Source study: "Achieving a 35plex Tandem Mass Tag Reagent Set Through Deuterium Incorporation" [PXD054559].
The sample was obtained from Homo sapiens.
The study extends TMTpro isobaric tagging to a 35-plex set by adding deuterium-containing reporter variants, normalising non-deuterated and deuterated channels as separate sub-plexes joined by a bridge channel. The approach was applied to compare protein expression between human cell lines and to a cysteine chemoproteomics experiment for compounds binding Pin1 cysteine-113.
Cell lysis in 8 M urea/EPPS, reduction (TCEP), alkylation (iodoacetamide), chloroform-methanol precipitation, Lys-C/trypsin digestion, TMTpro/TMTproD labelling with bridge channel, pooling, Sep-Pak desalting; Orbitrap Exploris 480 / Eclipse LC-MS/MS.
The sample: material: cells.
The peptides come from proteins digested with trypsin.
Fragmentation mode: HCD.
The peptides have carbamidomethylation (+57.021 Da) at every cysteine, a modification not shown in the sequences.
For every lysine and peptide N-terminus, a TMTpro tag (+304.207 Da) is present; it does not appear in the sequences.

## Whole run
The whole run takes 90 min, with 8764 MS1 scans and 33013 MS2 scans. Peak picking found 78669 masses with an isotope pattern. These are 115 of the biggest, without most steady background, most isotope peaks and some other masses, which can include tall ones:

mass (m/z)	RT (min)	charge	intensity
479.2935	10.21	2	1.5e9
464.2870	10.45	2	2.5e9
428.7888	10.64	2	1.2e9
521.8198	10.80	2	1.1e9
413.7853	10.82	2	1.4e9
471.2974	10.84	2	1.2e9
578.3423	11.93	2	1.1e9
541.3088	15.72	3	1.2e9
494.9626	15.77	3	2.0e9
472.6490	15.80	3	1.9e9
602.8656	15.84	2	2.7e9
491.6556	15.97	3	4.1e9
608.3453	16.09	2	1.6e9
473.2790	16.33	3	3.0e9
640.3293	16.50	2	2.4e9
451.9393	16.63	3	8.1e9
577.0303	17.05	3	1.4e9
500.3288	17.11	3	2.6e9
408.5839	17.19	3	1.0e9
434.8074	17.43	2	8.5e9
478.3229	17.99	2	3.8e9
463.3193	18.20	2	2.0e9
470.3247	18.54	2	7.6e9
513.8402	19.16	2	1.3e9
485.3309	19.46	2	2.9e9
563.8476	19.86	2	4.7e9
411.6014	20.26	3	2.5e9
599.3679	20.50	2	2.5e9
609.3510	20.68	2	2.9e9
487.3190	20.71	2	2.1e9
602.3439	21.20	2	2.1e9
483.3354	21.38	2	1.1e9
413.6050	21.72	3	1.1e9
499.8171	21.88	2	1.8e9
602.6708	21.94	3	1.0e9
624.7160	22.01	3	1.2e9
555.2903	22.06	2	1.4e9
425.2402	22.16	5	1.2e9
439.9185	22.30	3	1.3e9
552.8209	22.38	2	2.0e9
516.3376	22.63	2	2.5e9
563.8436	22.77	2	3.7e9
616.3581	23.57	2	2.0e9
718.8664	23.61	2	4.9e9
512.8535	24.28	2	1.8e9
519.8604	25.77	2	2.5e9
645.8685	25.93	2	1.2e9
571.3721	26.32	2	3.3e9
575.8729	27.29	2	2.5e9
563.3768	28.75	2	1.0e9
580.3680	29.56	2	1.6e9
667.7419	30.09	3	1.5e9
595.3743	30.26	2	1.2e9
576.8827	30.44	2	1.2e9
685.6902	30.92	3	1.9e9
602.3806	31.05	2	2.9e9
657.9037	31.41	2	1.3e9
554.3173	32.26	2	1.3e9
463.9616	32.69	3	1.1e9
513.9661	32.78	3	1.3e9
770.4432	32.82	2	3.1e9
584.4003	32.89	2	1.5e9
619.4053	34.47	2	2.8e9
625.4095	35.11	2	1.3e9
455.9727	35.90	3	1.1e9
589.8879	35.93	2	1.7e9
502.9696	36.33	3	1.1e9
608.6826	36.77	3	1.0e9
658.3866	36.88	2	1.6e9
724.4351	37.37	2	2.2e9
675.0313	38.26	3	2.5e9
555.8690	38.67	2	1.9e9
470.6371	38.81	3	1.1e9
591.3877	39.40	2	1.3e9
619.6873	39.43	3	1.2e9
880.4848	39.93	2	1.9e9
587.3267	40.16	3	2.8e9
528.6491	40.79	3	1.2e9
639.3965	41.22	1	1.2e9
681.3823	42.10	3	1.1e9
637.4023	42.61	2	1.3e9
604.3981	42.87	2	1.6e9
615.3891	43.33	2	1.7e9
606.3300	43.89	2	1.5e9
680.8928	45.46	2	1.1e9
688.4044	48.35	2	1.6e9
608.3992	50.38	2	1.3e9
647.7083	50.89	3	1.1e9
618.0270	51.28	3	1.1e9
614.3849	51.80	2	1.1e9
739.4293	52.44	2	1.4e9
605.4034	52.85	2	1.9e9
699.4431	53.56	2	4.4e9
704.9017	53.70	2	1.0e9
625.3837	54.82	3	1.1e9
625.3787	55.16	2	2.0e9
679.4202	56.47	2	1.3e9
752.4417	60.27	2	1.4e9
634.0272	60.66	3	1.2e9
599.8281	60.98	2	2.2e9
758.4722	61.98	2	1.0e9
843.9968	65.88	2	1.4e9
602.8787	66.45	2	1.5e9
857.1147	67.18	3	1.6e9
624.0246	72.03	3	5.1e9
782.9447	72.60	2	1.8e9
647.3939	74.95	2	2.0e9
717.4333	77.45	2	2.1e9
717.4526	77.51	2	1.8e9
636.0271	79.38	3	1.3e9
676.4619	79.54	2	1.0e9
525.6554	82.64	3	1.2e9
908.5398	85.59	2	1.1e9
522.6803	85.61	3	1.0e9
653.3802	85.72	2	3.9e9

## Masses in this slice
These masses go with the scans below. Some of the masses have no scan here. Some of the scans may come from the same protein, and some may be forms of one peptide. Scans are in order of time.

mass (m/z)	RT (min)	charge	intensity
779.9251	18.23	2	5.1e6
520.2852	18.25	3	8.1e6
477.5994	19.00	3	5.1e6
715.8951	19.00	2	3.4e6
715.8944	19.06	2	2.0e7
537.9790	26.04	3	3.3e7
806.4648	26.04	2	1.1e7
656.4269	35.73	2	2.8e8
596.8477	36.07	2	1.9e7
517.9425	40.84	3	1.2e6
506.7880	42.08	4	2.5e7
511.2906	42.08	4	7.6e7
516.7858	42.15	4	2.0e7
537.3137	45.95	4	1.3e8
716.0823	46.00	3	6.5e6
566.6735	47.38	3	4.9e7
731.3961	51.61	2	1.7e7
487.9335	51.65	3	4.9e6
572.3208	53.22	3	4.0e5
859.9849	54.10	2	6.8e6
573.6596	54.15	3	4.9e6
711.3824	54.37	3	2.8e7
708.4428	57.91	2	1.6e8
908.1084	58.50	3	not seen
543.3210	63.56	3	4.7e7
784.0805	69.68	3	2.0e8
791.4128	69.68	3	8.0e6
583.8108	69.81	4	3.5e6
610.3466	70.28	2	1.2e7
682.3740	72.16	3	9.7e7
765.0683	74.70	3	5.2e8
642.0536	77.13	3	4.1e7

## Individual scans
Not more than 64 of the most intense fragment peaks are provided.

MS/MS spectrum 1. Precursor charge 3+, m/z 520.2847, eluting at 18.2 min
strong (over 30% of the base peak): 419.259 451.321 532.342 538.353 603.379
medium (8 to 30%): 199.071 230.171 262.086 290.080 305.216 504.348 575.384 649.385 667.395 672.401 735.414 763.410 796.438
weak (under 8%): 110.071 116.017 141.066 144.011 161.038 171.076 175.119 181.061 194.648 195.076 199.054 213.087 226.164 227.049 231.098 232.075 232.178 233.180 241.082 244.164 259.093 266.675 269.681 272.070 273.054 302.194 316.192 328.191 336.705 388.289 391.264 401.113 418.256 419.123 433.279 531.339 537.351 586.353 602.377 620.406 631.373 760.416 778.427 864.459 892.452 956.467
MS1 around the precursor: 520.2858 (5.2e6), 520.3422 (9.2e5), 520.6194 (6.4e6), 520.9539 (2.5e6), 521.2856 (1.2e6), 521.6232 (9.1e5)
Explained peaks: y1 451.321 | y1++ 226.164 | y2 538.353 | y2++ 269.681 | y3 667.395 | y4 796.438 | y5 956.467 | b1 419.259 | b2 532.342 | b3 603.379 | b4 763.410 | b5 892.452 | y3-H2O 649.385 | y4-H2O 778.427 | b3-NH3 586.353 | a1 391.264 | a2 504.348 | a3 575.384 | a4 735.414 | a5 864.459 | internal EE-CO 231.098 | internal AC 232.075 | internal EE-H2O 241.082 | internal EE 259.093 | internal CE-CO 262.086 | internal CE-H2O 272.070 | internal CE 290.080 | internal CEE-H2O 401.113 | internal CEE 419.123 | tag ion 305.216
Best hit: NLACEESK
How sure: 99%
Lower-ranked matches: none

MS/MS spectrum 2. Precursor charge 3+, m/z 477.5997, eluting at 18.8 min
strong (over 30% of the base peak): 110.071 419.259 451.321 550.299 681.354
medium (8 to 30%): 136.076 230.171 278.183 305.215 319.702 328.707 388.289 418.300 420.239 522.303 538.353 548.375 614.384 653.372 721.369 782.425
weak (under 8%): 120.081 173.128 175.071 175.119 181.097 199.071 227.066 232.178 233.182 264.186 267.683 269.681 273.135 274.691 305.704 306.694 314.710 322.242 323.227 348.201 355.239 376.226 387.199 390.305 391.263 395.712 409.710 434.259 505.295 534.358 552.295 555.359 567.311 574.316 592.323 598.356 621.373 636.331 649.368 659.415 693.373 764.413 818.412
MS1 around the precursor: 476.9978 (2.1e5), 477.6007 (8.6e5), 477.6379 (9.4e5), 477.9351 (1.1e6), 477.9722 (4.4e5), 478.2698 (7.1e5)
Explained peaks: y1 451.321 | y2 538.353 | y2++ 269.681 | y4 782.425 | b1 419.259 | b2 550.299 | b3 649.368 | y4-H2O 764.413 | a1 391.263 | a2 522.303 | a3 621.373 | tag ion 305.215
Best hit: NMVEDSK
How sure: 98%
Lower-ranked matches: none

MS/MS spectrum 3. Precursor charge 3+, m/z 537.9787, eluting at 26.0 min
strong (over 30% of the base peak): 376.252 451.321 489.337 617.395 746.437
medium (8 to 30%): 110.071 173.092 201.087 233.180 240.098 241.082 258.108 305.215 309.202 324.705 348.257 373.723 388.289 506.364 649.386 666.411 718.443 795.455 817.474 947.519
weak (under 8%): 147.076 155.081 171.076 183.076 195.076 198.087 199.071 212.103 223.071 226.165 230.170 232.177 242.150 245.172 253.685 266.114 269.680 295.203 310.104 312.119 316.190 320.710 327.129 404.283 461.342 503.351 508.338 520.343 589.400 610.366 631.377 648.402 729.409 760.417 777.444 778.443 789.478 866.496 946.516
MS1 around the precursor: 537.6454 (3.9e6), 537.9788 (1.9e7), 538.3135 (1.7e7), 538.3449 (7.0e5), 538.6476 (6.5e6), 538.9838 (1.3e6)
Explained peaks: y1 451.321 | y1++ 226.165 | y2++ 269.680 | y3 666.411 | y4 795.455 | y5 866.496 | b1 376.252 | b2 489.337 | b3 617.395 | b4 746.437 | b5 817.474 | b6 946.516 | y2-H2O 520.343 | y3-H2O 648.402 | y3-NH3 649.386 | y3-H2O++ 324.705 | y4-H2O 777.444 | b4-NH3 729.409 | a1 348.257 | a2 461.342 | a3 589.400 | a4 718.443 | a5 789.478 | internal EA-CO 173.092 | internal EA-H2O 183.076 | internal EA 201.087 | internal QE-H2O 240.098 | internal LQ 242.150 | internal QE 258.108 | tag ion 305.215
Best hit: ALQEAEQSK
How sure: 99%
Lower-ranked matches: none

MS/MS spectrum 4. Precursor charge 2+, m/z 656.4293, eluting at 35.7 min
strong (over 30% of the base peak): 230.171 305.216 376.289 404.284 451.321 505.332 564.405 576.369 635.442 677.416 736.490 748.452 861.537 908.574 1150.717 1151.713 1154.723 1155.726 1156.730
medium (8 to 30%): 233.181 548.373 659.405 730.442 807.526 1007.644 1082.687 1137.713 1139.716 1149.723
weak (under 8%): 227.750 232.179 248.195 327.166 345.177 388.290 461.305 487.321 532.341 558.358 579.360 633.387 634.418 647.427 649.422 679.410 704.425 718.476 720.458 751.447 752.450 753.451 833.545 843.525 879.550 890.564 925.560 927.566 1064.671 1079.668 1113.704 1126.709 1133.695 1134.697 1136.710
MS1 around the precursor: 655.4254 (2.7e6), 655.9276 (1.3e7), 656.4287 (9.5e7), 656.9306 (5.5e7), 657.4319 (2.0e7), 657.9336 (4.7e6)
Explained peaks: y1 451.321 | y2 564.405 | y3 635.442 | y4 736.490 | y5 807.526 | y6 908.574 | b1 404.284 | b2 505.332 | b3 576.369 | b4 677.416 | b5 748.452 | b6 861.537 | y4-H2O 718.476 | y6-H2O 890.564 | b2-H2O 487.321 | b3-H2O 558.358 | b4-H2O 659.405 | b5-H2O 730.442 | b6-H2O 843.525 | a1 376.289 | a3 548.373 | a4 649.422 | a5 720.458 | a6 833.545 | parent-H2O++ 647.427 | internal TATA 345.177 | tag ion 305.216
Best hit: VTATALK
How sure: 99%
Lower-ranked matches: none

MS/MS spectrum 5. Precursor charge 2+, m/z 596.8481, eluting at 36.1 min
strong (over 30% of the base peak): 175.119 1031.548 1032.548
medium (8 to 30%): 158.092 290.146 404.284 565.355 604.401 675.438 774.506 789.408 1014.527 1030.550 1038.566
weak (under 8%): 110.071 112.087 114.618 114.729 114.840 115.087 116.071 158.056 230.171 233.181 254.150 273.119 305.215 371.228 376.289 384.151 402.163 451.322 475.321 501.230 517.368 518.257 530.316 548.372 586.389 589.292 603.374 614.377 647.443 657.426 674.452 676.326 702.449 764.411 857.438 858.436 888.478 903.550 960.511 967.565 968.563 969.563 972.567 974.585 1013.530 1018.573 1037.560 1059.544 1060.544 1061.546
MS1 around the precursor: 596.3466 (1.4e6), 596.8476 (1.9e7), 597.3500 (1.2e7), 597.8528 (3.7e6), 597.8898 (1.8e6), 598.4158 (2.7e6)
Explained peaks: y1 175.119 | y2 290.146 | y4 518.257 | y5 589.292 | y6 676.326 | y7 789.408 | b1 404.284 | b2 517.368 | b3 604.401 | b4 675.438 | b5 774.506 | b6 903.550 | b7 1018.573 | y1-NH3 158.092 | y2-NH3 273.119 | y3-NH3 402.163 | y4-NH3 501.230 | b3-H2O 586.389 | b4-H2O 657.426 | a1 376.289 | a4 647.443 | internal LSAV 371.228 | R-NH3 immonium 112.087 | tag ion 305.215
Best hit: VLSAVEDR
How sure: 99%
Lower-ranked matches: none

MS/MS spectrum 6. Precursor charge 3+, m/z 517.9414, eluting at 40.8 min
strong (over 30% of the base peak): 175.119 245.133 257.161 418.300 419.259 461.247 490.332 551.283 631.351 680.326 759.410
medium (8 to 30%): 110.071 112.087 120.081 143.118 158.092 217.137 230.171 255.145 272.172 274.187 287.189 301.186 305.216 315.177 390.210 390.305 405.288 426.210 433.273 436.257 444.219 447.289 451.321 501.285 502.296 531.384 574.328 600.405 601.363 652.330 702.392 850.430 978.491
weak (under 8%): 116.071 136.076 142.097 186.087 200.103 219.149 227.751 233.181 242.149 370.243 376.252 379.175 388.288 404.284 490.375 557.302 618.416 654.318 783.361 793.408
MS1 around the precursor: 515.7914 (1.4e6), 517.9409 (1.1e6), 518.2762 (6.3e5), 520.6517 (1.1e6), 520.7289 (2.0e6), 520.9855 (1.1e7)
Explained peaks: y1 175.119 | y3 390.210 | y4 461.247 | y5 574.328 | y6 631.351 | y7 702.392 | y8 759.410 | b1 436.257 | b2 551.283 | b3 680.326 | b4 793.408 | b5 850.430 | b7 978.491 | y1-NH3 158.092 | y4-NH3 444.219 | y5-NH3 557.302 | a3 652.330 | internal GAG 186.087 | internal AQ 200.103 | internal LGA 242.149 | R-NH3 immonium 112.087 | tag ion 305.216
Best hit: MDELGAGIAQSR
How sure: 99%
Lower-ranked matches: none

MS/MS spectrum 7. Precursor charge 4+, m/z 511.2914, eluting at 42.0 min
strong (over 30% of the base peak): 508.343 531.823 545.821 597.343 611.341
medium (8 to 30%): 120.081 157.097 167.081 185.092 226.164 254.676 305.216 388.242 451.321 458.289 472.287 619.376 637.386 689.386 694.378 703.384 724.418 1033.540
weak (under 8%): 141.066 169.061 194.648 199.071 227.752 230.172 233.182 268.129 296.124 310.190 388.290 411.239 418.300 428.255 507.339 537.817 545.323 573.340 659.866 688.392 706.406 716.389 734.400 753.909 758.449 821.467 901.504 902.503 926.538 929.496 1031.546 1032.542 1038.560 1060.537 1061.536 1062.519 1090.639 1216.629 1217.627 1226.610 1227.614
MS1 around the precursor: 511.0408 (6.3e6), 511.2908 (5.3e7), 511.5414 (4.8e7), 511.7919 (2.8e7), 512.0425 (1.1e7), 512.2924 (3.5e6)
Explained peaks: y1 451.321 | y1++ 226.164 | y2 508.343 | y2++ 254.676 | y3 637.386 | y4 724.418 | y5 821.467 | y5++ 411.239 | b1 418.300 | b3 619.376 | b4++ 388.242 | b6++ 472.287 | b7 1090.639 | b7++ 545.821 | b8++ 611.341 | b9++ 659.866 | b10++ 703.384 | y3-H2O++ 310.190 | y4-H2O 706.406 | b4-NH3 758.449 | b5-NH3++ 428.255 | b6-NH3 926.538 | b10-H2O++ 694.378 | internal PS-CO 157.097 | internal PS-H2O 167.081 | internal PS 185.092 | F immonium 120.081 | tag ion 305.216
Best hit: LSNRPAFMPSEGK
How sure: 70%
Lower-ranked matches: ISNRPAFMPSEGK (confidence 25%)
The I/L forms fit the peaks equally well.

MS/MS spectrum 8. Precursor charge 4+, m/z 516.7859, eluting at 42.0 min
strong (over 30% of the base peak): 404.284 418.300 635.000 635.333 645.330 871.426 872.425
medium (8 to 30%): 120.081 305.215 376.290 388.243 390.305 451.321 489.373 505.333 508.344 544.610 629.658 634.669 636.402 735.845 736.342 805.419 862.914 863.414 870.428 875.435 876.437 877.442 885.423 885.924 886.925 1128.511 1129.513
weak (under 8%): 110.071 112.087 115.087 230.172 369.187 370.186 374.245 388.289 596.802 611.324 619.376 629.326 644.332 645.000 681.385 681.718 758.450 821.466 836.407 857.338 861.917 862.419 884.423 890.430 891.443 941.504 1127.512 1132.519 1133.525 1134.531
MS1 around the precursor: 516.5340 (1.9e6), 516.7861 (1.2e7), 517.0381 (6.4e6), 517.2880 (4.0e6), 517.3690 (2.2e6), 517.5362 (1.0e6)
Explained peaks: y1 451.321 | y2 508.344 | y8++ 596.802 | y9++ 645.330 | b1 418.300 | b2 505.333 | b3 619.376 | b4++ 388.243 | b4-NH3 758.450 | a1 390.305 | R-NH3 immonium 112.087 | F immonium 120.081 | tag ion 305.215
Best hit: LSNRPAFMPSEGK, carrying a sodium ion in place of a proton (+21.982 Da) at an undetermined site
How sure: 70%
Lower-ranked matches: ISNRPAFMPSEGK + a sodium ion in place of a proton (+21.982 Da) (site open) (confidence 20%)
The I/L forms fit the peaks equally well.

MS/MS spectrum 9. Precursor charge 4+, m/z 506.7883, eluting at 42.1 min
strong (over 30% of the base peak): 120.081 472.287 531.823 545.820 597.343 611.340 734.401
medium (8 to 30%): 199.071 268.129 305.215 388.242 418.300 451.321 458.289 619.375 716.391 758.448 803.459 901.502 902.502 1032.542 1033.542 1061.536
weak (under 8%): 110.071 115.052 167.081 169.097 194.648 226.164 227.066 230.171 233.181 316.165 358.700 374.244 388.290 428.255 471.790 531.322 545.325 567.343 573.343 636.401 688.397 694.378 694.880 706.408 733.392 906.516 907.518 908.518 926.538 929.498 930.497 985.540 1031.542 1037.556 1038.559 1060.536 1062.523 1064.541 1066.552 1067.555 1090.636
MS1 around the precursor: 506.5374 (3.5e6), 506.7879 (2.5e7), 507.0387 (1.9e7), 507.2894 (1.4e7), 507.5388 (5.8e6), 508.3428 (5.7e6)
Explained peaks: y1 451.321 | y1++ 226.164 | y4 706.408 | y5 803.459 | b1 418.300 | b3 619.375 | b4++ 388.242 | b6++ 472.287 | b7 1090.636 | b7++ 545.820 | b8++ 611.340 | y4-H2O 688.397 | y7-NH3 1064.541 | b4-NH3 758.448 | b5-NH3++ 428.255 | b6-NH3 926.538 | b10-H2O++ 694.378 | internal PA 169.097 | internal SE(-18.01) 199.071 | internal PAF 316.165 | F immonium 120.081 | tag ion 305.215 | b10-H2O++ iso1 694.880
Best hit: LSNRPAFMPSE(-18.01)GK
How sure: 40%
Lower-ranked matches: ISNRPAFMPS(-18.01)EGK (confidence 40%); ISNRPAFMPSE(-18.01)GK (confidence 10%)

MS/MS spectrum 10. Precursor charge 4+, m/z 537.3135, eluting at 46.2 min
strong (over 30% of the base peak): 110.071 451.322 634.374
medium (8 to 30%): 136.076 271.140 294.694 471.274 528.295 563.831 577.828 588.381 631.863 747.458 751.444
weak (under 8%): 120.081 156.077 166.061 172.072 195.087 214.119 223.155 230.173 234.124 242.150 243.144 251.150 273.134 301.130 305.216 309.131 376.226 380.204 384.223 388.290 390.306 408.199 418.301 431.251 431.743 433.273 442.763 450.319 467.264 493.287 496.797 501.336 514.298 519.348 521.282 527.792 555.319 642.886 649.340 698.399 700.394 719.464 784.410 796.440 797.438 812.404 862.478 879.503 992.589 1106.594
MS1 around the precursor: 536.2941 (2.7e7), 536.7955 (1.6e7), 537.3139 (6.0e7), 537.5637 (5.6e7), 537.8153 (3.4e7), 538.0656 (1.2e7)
Explained peaks: y1 451.322 | y2 588.381 | y2++ 294.694 | y3 751.444 | y3++ 376.226 | y3+++ 251.150 | y4 879.503 | y5 992.589 | y5++ 496.797 | y8++ 631.863 | y9++ 700.394 | y9+++ 467.264 | b1 418.301 | b2 519.348 | b3 634.374 | b4 747.458 | b5++ 442.763 | b6++ 471.274 | b7++ 528.295 | b8++ 577.828 | b10++ 698.399 | y4-NH3 862.478 | y4-NH3++ 431.743 | b2-H2O 501.336 | a1 390.306 | a4 719.464 | internal GN 172.072 | internal HG 195.087 | internal NV 214.119 | internal LQ 242.150 | internal GNV 271.140 | internal YH-CO 273.134 | internal YH 301.130 | internal HGN 309.131 | internal GNVL 384.223 | internal HGNV 408.199 | H immonium 110.071 | Y immonium 136.076 | tag ion 305.216
Best hit: LTDIHGNVLQYHK
How sure: 99%
Lower-ranked matches: none

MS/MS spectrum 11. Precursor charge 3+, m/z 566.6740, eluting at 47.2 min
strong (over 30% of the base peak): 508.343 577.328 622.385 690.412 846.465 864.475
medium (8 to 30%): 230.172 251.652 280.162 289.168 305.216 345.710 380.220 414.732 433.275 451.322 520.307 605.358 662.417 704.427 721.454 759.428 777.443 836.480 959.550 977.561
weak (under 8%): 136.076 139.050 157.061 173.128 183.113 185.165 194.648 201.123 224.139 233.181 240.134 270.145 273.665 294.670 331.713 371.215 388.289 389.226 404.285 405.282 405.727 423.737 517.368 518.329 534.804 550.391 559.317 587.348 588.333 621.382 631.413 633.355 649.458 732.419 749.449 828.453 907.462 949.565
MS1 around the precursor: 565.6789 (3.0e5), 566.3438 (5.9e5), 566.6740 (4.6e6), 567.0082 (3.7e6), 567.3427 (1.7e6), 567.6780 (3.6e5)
Explained peaks: y1 451.322 | y2 508.343 | y3 622.385 | y4 721.454 | b1 433.275 | b2 520.307 | b3 577.328 | b4 690.412 | b5 777.443 | b6 864.475 | b7 977.561 | y3-NH3 605.358 | y4-NH3 704.427 | b3-H2O 559.317 | b5-H2O 759.428 | b6-H2O 846.465 | b7-H2O 959.550 | a1 405.282 | a4 662.417 | a5 749.449 | a6 836.480 | a7 949.565 | internal LS-CO 173.128 | internal LS-H2O 183.113 | internal LS 201.123 | tag ion 305.216
Best hit: QSGLSSLVNGK
How sure: 99%
Lower-ranked matches: none

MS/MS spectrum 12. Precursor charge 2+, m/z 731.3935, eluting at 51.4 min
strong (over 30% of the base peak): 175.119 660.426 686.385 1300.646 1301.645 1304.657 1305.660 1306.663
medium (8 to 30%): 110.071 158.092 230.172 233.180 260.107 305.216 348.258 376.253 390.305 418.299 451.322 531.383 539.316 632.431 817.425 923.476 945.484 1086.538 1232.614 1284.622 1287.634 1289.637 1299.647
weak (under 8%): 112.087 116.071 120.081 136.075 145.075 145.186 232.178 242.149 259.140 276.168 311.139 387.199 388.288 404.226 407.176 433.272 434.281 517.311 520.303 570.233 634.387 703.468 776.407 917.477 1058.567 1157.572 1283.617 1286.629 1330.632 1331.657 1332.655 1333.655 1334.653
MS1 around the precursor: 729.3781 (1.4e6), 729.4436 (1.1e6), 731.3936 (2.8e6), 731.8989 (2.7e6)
Explained peaks: y1 175.119 | y2 276.168 | y3 404.226 | y4 517.311 | y6 776.407 | y7 923.476 | y8 1086.538 | b1 376.253 | b2 539.316 | b3 686.385 | b4 817.425 | b5 945.484 | b6 1058.567 | y1-NH3 158.092 | y2-NH3 259.140 | y3-NH3 387.199 | a1 348.258 | internal FMQ 407.176 | R-NH3 immonium 112.087 | F immonium 120.081 | Y immonium 136.075 | tag ion 305.216
Best hit: AYFMQLQTR
How sure: 99%
Lower-ranked matches: none

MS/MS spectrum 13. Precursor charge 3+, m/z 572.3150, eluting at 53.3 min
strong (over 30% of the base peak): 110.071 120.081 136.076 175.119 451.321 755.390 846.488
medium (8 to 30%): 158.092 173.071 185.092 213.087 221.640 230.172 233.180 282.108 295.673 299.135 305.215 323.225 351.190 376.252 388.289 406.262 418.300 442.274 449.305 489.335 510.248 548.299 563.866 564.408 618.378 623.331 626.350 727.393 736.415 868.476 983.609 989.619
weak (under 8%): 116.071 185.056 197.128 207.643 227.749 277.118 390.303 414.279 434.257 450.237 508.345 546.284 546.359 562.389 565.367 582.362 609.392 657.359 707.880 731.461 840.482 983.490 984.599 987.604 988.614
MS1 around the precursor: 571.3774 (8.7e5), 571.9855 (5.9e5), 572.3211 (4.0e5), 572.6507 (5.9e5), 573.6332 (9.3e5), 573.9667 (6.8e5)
Explained peaks: y1 451.321 | y2 582.362 | b1 442.274 | b1++ 221.640 | b3++ 351.190 | a1 414.279 | H immonium 110.071 | F immonium 120.081 | tag ion 305.215
Best hit: HMQLGDFMK
How sure: 90%
Lower-ranked matches: none

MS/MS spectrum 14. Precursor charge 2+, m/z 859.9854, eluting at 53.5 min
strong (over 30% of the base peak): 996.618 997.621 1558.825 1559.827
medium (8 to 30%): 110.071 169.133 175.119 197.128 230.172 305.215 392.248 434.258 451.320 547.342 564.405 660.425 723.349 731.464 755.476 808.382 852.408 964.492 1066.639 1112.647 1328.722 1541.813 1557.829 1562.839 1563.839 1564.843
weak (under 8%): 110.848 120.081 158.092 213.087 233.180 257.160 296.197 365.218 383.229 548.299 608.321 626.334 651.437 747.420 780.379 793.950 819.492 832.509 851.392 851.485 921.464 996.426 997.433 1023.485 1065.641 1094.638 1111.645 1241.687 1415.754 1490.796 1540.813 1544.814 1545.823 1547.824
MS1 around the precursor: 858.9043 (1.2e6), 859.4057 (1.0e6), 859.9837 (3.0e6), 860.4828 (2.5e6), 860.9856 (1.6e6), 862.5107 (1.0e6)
Explained peaks: y1 175.119 | y7 755.476 | y10 996.618 | y11 1111.645 | b1 392.248 | b3 608.321 | b4 723.349 | b7 964.492 | y1-NH3 158.092 | y2-NH3 257.160 | internal PVV 296.197 | internal PVVS 383.229 | tag ion 305.215
Best hit: SSEN(+0.98)GALPVVSVVR
How sure: 99%
Lower-ranked matches: none

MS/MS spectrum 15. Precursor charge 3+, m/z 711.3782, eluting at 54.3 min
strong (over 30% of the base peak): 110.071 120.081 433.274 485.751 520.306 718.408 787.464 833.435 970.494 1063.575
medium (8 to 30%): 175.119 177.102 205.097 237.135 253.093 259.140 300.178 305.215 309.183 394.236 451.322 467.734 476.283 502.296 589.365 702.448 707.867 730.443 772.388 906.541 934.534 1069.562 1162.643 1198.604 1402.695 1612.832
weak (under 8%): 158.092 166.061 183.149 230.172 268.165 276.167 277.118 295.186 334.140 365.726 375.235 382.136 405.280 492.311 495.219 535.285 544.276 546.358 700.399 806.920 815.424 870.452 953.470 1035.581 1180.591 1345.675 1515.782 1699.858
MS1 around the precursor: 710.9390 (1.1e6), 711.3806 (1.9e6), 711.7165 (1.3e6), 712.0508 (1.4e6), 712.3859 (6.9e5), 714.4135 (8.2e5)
Explained peaks: y1 175.119 | y2 276.167 | y3 375.235 | y4 476.283 | y5 589.365 | y5++ 295.186 | y6 718.408 | y7 833.435 | y8 970.494 | y8++ 485.751 | y9 1069.562 | y9++ 535.285 | y10 1198.604 | y11 1345.675 | y12 1402.695 | y13 1515.782 | y14 1612.832 | y14++ 806.920 | y15 1699.858 | b1 433.274 | b2 520.306 | b4 730.443 | b5 787.464 | b6 934.534 | b7 1063.575 | b8 1162.643 | b10++ 707.867 | b11++ 772.388 | y1-NH3 158.092 | y2-NH3 259.140 | y6-H2O 700.399 | y7-H2O 815.424 | y8-NH3 953.470 | y10-H2O 1180.591 | b2-H2O 502.296 | b13-H2O++ 870.452 | a1 405.280 | a2 492.311 | a4 702.448 | a6 906.541 | a7 1035.581 | internal GF-CO 177.102 | internal GF 205.097 | internal VH 237.135 | internal HD 253.093 | internal PLG 268.165 | internal FE 277.118 | internal GFE 334.140 | internal HDE 382.136 | internal HDEI 495.219 | internal PLGFE 544.276 | H immonium 110.071 | F immonium 120.081 | tag ion 305.215
Best hit: QSPLGFEVHDEITVTR
How sure: 90%
Lower-ranked matches: none

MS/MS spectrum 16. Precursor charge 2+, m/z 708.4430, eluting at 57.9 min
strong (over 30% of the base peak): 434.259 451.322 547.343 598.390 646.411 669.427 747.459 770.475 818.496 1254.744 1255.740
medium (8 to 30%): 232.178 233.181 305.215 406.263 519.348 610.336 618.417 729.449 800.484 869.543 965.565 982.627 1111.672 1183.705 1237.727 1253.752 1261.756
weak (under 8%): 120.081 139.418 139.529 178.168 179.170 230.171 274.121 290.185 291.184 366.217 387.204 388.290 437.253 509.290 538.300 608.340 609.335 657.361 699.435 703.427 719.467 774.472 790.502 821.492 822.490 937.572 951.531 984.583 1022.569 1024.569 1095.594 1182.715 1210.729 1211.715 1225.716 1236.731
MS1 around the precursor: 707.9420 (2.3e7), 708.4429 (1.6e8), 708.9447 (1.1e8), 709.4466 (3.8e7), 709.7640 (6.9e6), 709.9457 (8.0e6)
Explained peaks: y1 451.322 | y2 598.390 | y3 669.427 | y4 770.475 | y5 869.543 | y6 982.627 | b1 434.259 | b2 547.343 | b3 646.411 | b4 747.459 | b5 818.496 | b6 965.565 | b4-H2O 729.449 | b5-H2O 800.484 | a1 406.263 | a2 519.348 | a3 618.417 | a4 719.467 | a5 790.502 | a6 937.572 | parent-H2O++ 699.435 | F immonium 120.081 | tag ion 305.215
Best hit: ELVTAFK
How sure: 75%
Lower-ranked matches: something unlisted (confidence 25%)

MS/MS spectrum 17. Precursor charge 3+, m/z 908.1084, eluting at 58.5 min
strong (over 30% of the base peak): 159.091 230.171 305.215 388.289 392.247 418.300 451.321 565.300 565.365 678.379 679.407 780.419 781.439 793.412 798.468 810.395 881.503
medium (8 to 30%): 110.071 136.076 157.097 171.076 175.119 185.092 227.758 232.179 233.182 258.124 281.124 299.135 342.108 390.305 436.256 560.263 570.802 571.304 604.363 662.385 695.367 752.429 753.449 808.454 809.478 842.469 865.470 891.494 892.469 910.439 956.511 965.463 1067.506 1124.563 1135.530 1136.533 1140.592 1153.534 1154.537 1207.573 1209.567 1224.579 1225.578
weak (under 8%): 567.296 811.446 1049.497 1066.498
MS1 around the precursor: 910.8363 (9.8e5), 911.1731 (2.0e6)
Explained peaks: y1 451.321 | y2 565.365 | y3 679.407 | y4 842.469 | y5 956.511 | y7 1140.592 | y7++ 570.802 | b1 436.256 | b2 565.300 | b3 678.379 | b4 793.412 | b6 965.463 | b7 1066.498 | b8 1153.534 | b9 1224.579 | y3-NH3 662.385 | b8-H2O 1135.530 | internal PSN-H2O 281.124 | internal PSN 299.135 | Y immonium 136.076 | W immonium 159.091 | tag ion 305.215 | y7++ iso1 571.304 | b7 iso1 1067.506 | b8-H2O iso1 1136.533
Best hit: MEIDDGTSAWGDPSNYNNK
How sure: 90%
Lower-ranked matches: none

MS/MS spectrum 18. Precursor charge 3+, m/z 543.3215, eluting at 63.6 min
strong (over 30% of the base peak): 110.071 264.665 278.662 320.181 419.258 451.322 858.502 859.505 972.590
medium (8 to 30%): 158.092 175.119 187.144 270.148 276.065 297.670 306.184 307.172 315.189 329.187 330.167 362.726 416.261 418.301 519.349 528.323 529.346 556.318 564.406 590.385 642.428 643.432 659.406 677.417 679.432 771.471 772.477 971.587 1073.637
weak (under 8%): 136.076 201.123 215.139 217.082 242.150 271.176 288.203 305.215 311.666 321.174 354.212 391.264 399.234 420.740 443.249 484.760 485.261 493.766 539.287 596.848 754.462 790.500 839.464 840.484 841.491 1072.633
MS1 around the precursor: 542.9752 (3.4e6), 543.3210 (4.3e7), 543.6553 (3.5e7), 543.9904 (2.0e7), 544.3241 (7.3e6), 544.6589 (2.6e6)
Explained peaks: y1 175.119 | y2 288.203 | y3 416.261 | y4 529.346 | y5 642.428 | y6 771.471 | y7 858.502 | y8 971.587 | y9 1072.633 | b1 419.258 | b2 556.318 | b2++ 278.662 | b3++ 329.187 | b6++ 493.766 | y1-NH3 158.092 | y2-NH3 271.176 | y3-NH3 399.234 | b2-NH3 539.287 | b2-NH3++ 270.148 | b3-H2O++ 320.181 | b5-H2O 839.464 | b6-H2O++ 484.760 | a1 391.264 | a2 528.323 | internal TL-CO 187.144 | internal LS 201.123 | internal TL 215.139 | internal SE 217.082 | internal LQ 242.150 | internal LSE 330.167 | internal LSEL 443.249 | H immonium 110.071 | tag ion 305.215 | b6-H2O++ iso1 485.261
Best hit: NHTLSELLQLR
How sure: 99%
Lower-ranked matches: none

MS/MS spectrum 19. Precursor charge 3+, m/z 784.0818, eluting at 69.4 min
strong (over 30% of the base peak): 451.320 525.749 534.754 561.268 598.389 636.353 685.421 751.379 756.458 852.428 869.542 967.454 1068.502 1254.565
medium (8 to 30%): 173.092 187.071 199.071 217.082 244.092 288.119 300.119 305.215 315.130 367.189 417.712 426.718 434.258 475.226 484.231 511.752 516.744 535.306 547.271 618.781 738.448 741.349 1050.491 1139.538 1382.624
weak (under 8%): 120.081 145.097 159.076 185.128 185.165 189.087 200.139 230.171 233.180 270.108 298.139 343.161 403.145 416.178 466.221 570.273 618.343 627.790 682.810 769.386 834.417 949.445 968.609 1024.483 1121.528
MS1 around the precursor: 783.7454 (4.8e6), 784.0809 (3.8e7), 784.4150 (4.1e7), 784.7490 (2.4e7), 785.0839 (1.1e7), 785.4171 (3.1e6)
Explained peaks: y1 451.320 | y2 598.389 | y3 685.421 | y4 756.458 | y5 869.542 | y6 968.609 | b1 434.258 | b2 535.306 | b3 636.353 | b4 751.379 | b5 852.428 | b6 967.454 | b7 1068.502 | b8 1139.538 | b9 1254.565 | b10 1382.624 | y4-H2O 738.448 | b3-H2O 618.343 | b5-H2O 834.417 | b6-H2O 949.445 | b7-H2O 1050.491 | b8-H2O 1121.528 | internal TA-CO 145.097 | internal AS 159.076 | internal TA 173.092 | internal IA 185.128 | internal AD 187.071 | internal TD-CO 189.087 | internal TD-H2O 199.071 | internal TD 217.082 | internal DQ 244.092 | internal DTA-H2O 270.108 | internal DTA 288.119 | internal ADQ 315.130 | internal DQV 343.161 | internal DTAD 403.145 | internal TADQ 416.178 | F immonium 120.081 | tag ion 305.215
Best hit: ETTDTDTADQVIASFK
How sure: 99%
Lower-ranked matches: none

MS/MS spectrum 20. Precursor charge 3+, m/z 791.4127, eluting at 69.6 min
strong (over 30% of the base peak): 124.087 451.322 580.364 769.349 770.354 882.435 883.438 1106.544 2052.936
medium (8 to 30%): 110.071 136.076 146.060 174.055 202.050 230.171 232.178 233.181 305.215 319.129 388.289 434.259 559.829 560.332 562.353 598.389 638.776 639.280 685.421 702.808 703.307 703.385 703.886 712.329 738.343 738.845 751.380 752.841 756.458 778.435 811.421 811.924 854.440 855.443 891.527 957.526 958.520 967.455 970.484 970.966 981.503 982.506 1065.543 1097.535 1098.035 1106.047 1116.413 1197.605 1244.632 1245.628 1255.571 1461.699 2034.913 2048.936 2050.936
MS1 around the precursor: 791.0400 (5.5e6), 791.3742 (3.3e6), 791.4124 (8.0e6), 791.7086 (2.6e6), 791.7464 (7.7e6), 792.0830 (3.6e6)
Explained peaks: no assignments
Best hit: no reliable match

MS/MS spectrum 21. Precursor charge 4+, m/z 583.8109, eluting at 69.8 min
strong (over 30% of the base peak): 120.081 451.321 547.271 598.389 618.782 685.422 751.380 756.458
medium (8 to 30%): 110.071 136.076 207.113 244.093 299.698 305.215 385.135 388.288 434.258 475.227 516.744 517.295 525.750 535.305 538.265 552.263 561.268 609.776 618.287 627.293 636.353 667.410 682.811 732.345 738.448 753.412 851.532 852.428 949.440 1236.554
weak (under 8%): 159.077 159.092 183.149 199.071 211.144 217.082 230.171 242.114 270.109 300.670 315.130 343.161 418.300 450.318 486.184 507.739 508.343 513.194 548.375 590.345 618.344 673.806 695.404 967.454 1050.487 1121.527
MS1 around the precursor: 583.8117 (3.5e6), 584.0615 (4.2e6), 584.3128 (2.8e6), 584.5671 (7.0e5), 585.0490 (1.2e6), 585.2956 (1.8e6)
Explained peaks: no assignments
Best hit: no peptide assigned

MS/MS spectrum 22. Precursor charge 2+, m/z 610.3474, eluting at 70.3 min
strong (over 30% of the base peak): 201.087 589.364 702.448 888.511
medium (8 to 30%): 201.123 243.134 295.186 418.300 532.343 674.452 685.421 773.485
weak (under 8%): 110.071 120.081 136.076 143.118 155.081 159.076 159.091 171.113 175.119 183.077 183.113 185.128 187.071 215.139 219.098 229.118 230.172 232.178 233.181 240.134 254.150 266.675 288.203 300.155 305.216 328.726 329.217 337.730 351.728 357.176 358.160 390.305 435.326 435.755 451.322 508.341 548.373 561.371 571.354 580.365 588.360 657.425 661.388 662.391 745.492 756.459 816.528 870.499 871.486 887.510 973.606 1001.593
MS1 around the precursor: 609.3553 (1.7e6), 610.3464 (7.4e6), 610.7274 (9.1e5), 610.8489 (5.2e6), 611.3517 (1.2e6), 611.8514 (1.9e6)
Explained peaks: y2 219.098 | b1 418.300 | b2 532.343 | b3 589.364 | b4 702.448 | b5 773.485 | b6 888.511 | b7 1001.593 | y2-H2O 201.087 | b3-H2O 571.354 | b4-NH3 685.421 | b5-NH3 756.459 | b6-H2O 870.499 | b6-NH3 871.486 | a1 390.305 | a3 561.371 | a4 674.452 | a5 745.492 | a7 973.606 | internal GL-CO 143.118 | internal AD-CO 159.076 | internal GL 171.113 | internal LA 185.128 | internal AD 187.071 | internal DL-CO 201.123 | internal LE-CO 215.139 | internal DL 229.118 | internal LE 243.134 | internal LAD 300.155 | internal GLAD 357.176 | internal DLE 358.160 | tag ion 305.216
Best hit: LNGLADLEA
How sure: 99%
Lower-ranked matches: none

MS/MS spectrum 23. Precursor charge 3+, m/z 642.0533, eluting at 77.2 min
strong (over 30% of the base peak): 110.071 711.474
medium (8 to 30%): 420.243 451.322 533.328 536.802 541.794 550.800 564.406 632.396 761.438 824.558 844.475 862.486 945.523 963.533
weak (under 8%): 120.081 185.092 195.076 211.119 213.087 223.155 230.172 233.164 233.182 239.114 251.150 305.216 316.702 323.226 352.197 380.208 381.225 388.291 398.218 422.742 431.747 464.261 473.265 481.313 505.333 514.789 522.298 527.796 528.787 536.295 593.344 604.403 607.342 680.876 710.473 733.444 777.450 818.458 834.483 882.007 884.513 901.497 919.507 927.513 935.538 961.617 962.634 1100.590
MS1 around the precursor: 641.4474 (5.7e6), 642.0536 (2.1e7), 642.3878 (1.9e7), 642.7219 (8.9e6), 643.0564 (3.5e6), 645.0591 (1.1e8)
Explained peaks: y1 451.322 | y2 564.406 | y3 711.474 | y4 824.558 | y5 961.617 | y5++ 481.313 | b1 420.243 | b2 533.328 | b3 632.396 | b4 761.438 | b5 862.486 | b6 963.533 | b7 1100.590 | b7++ 550.800 | b8++ 607.342 | b9++ 680.876 | b5-H2O 844.475 | b6-H2O 945.523 | b7-H2O++ 541.794 | a2 505.333 | a3 604.403 | a4 733.444 | a6 935.538 | internal TH-CO 211.119 | internal HL-CO 223.155 | internal TH 239.114 | internal HL 251.150 | internal THL 352.197 | internal HLF 398.218 | H immonium 110.071 | F immonium 120.081 | tag ion 305.216
Best hit: DLVETTHLFLK
How sure: 99%
Lower-ranked matches: none

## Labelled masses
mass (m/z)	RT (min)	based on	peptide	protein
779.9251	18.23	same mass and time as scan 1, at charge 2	NLACEESK	SMC2
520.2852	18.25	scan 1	NLACEESK	SMC2
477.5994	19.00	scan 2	NMVEDSK	SMC2
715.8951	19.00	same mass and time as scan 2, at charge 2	NMVEDSK	SMC2
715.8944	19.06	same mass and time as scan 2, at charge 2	NMVEDSK	SMC2
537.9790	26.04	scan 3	ALQEAEQSK	TRIM47
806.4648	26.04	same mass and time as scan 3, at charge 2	ALQEAEQSK	TRIM47
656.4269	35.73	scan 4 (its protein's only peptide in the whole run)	VTATALK	TSR2 (rests on one peptide)
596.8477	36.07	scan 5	VLSAVEDR	TRIM47
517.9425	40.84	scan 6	MDELGAGIAQSR	TRIM47
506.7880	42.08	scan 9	LSNRPAFMPSE(-18.01)GK (site uncertain)	ACTN4 (or a close relative)
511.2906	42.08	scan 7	LSNRPAFMPSEGK (I or L uncertain)	ACTN4 (or a close relative)
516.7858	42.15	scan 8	LSNRPAFMPSEGK with a sodium ion in place of a proton (+21.982 Da) (unlocalised) (I or L uncertain)	ACTN4 (or a close relative)
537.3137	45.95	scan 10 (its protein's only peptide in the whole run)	LTDIHGNVLQYHK	BPNT1 (rests on one peptide)
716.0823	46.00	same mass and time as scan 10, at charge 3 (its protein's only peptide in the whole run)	LTDIHGNVLQYHK	BPNT1 (rests on one peptide)
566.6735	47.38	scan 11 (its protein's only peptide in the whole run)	QSGLSSLVNGK	TRIM33 (rests on one peptide)
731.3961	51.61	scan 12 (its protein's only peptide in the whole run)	AYFMQLQTR	POLR3K (rests on one peptide)
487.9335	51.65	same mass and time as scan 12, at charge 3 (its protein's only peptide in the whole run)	AYFMQLQTR	POLR3K (rests on one peptide)
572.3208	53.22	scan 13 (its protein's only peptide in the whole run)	HMQLGDFMK	DENND3 (rests on one peptide)
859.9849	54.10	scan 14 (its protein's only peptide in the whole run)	SSEN(+0.98)GALPVVSVVR	EXOSC1 (rests on one peptide)
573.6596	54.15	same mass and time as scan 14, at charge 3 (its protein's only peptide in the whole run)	SSEN(+0.98)GALPVVSVVR	EXOSC1 (rests on one peptide)
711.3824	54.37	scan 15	QSPLGFEVHDEITVTR	SMC2
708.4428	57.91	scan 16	ELVTAFK (uncertain)	-
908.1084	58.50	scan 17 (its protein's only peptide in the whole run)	MEIDDGTSAWGDPSNYNNK	TNRC6C (rests on one peptide)
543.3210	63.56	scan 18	NHTLSELLQLR	TRIM47
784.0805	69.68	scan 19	ETTDTDTADQVIASFK	ACTN4
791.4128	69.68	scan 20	no label	-
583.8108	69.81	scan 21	no label	-
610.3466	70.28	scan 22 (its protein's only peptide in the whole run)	LNGLADLEA	PREPL (rests on one peptide)
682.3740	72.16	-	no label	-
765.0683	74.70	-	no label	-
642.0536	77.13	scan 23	DLVETTHLFLK	TIMELESS

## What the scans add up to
- Scans 1, 2 and 15: 3 peptides of Structural maintenance of chromosomes protein 2 (SMC2, O95347). These scans cover residues 90-105, 323-330 and 337-343 of its 1197 residues.
- Scans 3, 5, 6 and 18: 4 peptides of E3 ubiquitin-protein ligase TRIM47 (TRIM47, Q96LD4). These scans cover residues 70-80 and 222-250 of its 638 residues.
- Scans 7, 8, 9 and 19: 2 peptides of Alpha-actinin-4 (ACTN4, O43707). These scans cover residues 366-378 and 838-853 of its 911 residues. 1 of the peptides could also come from a close relative.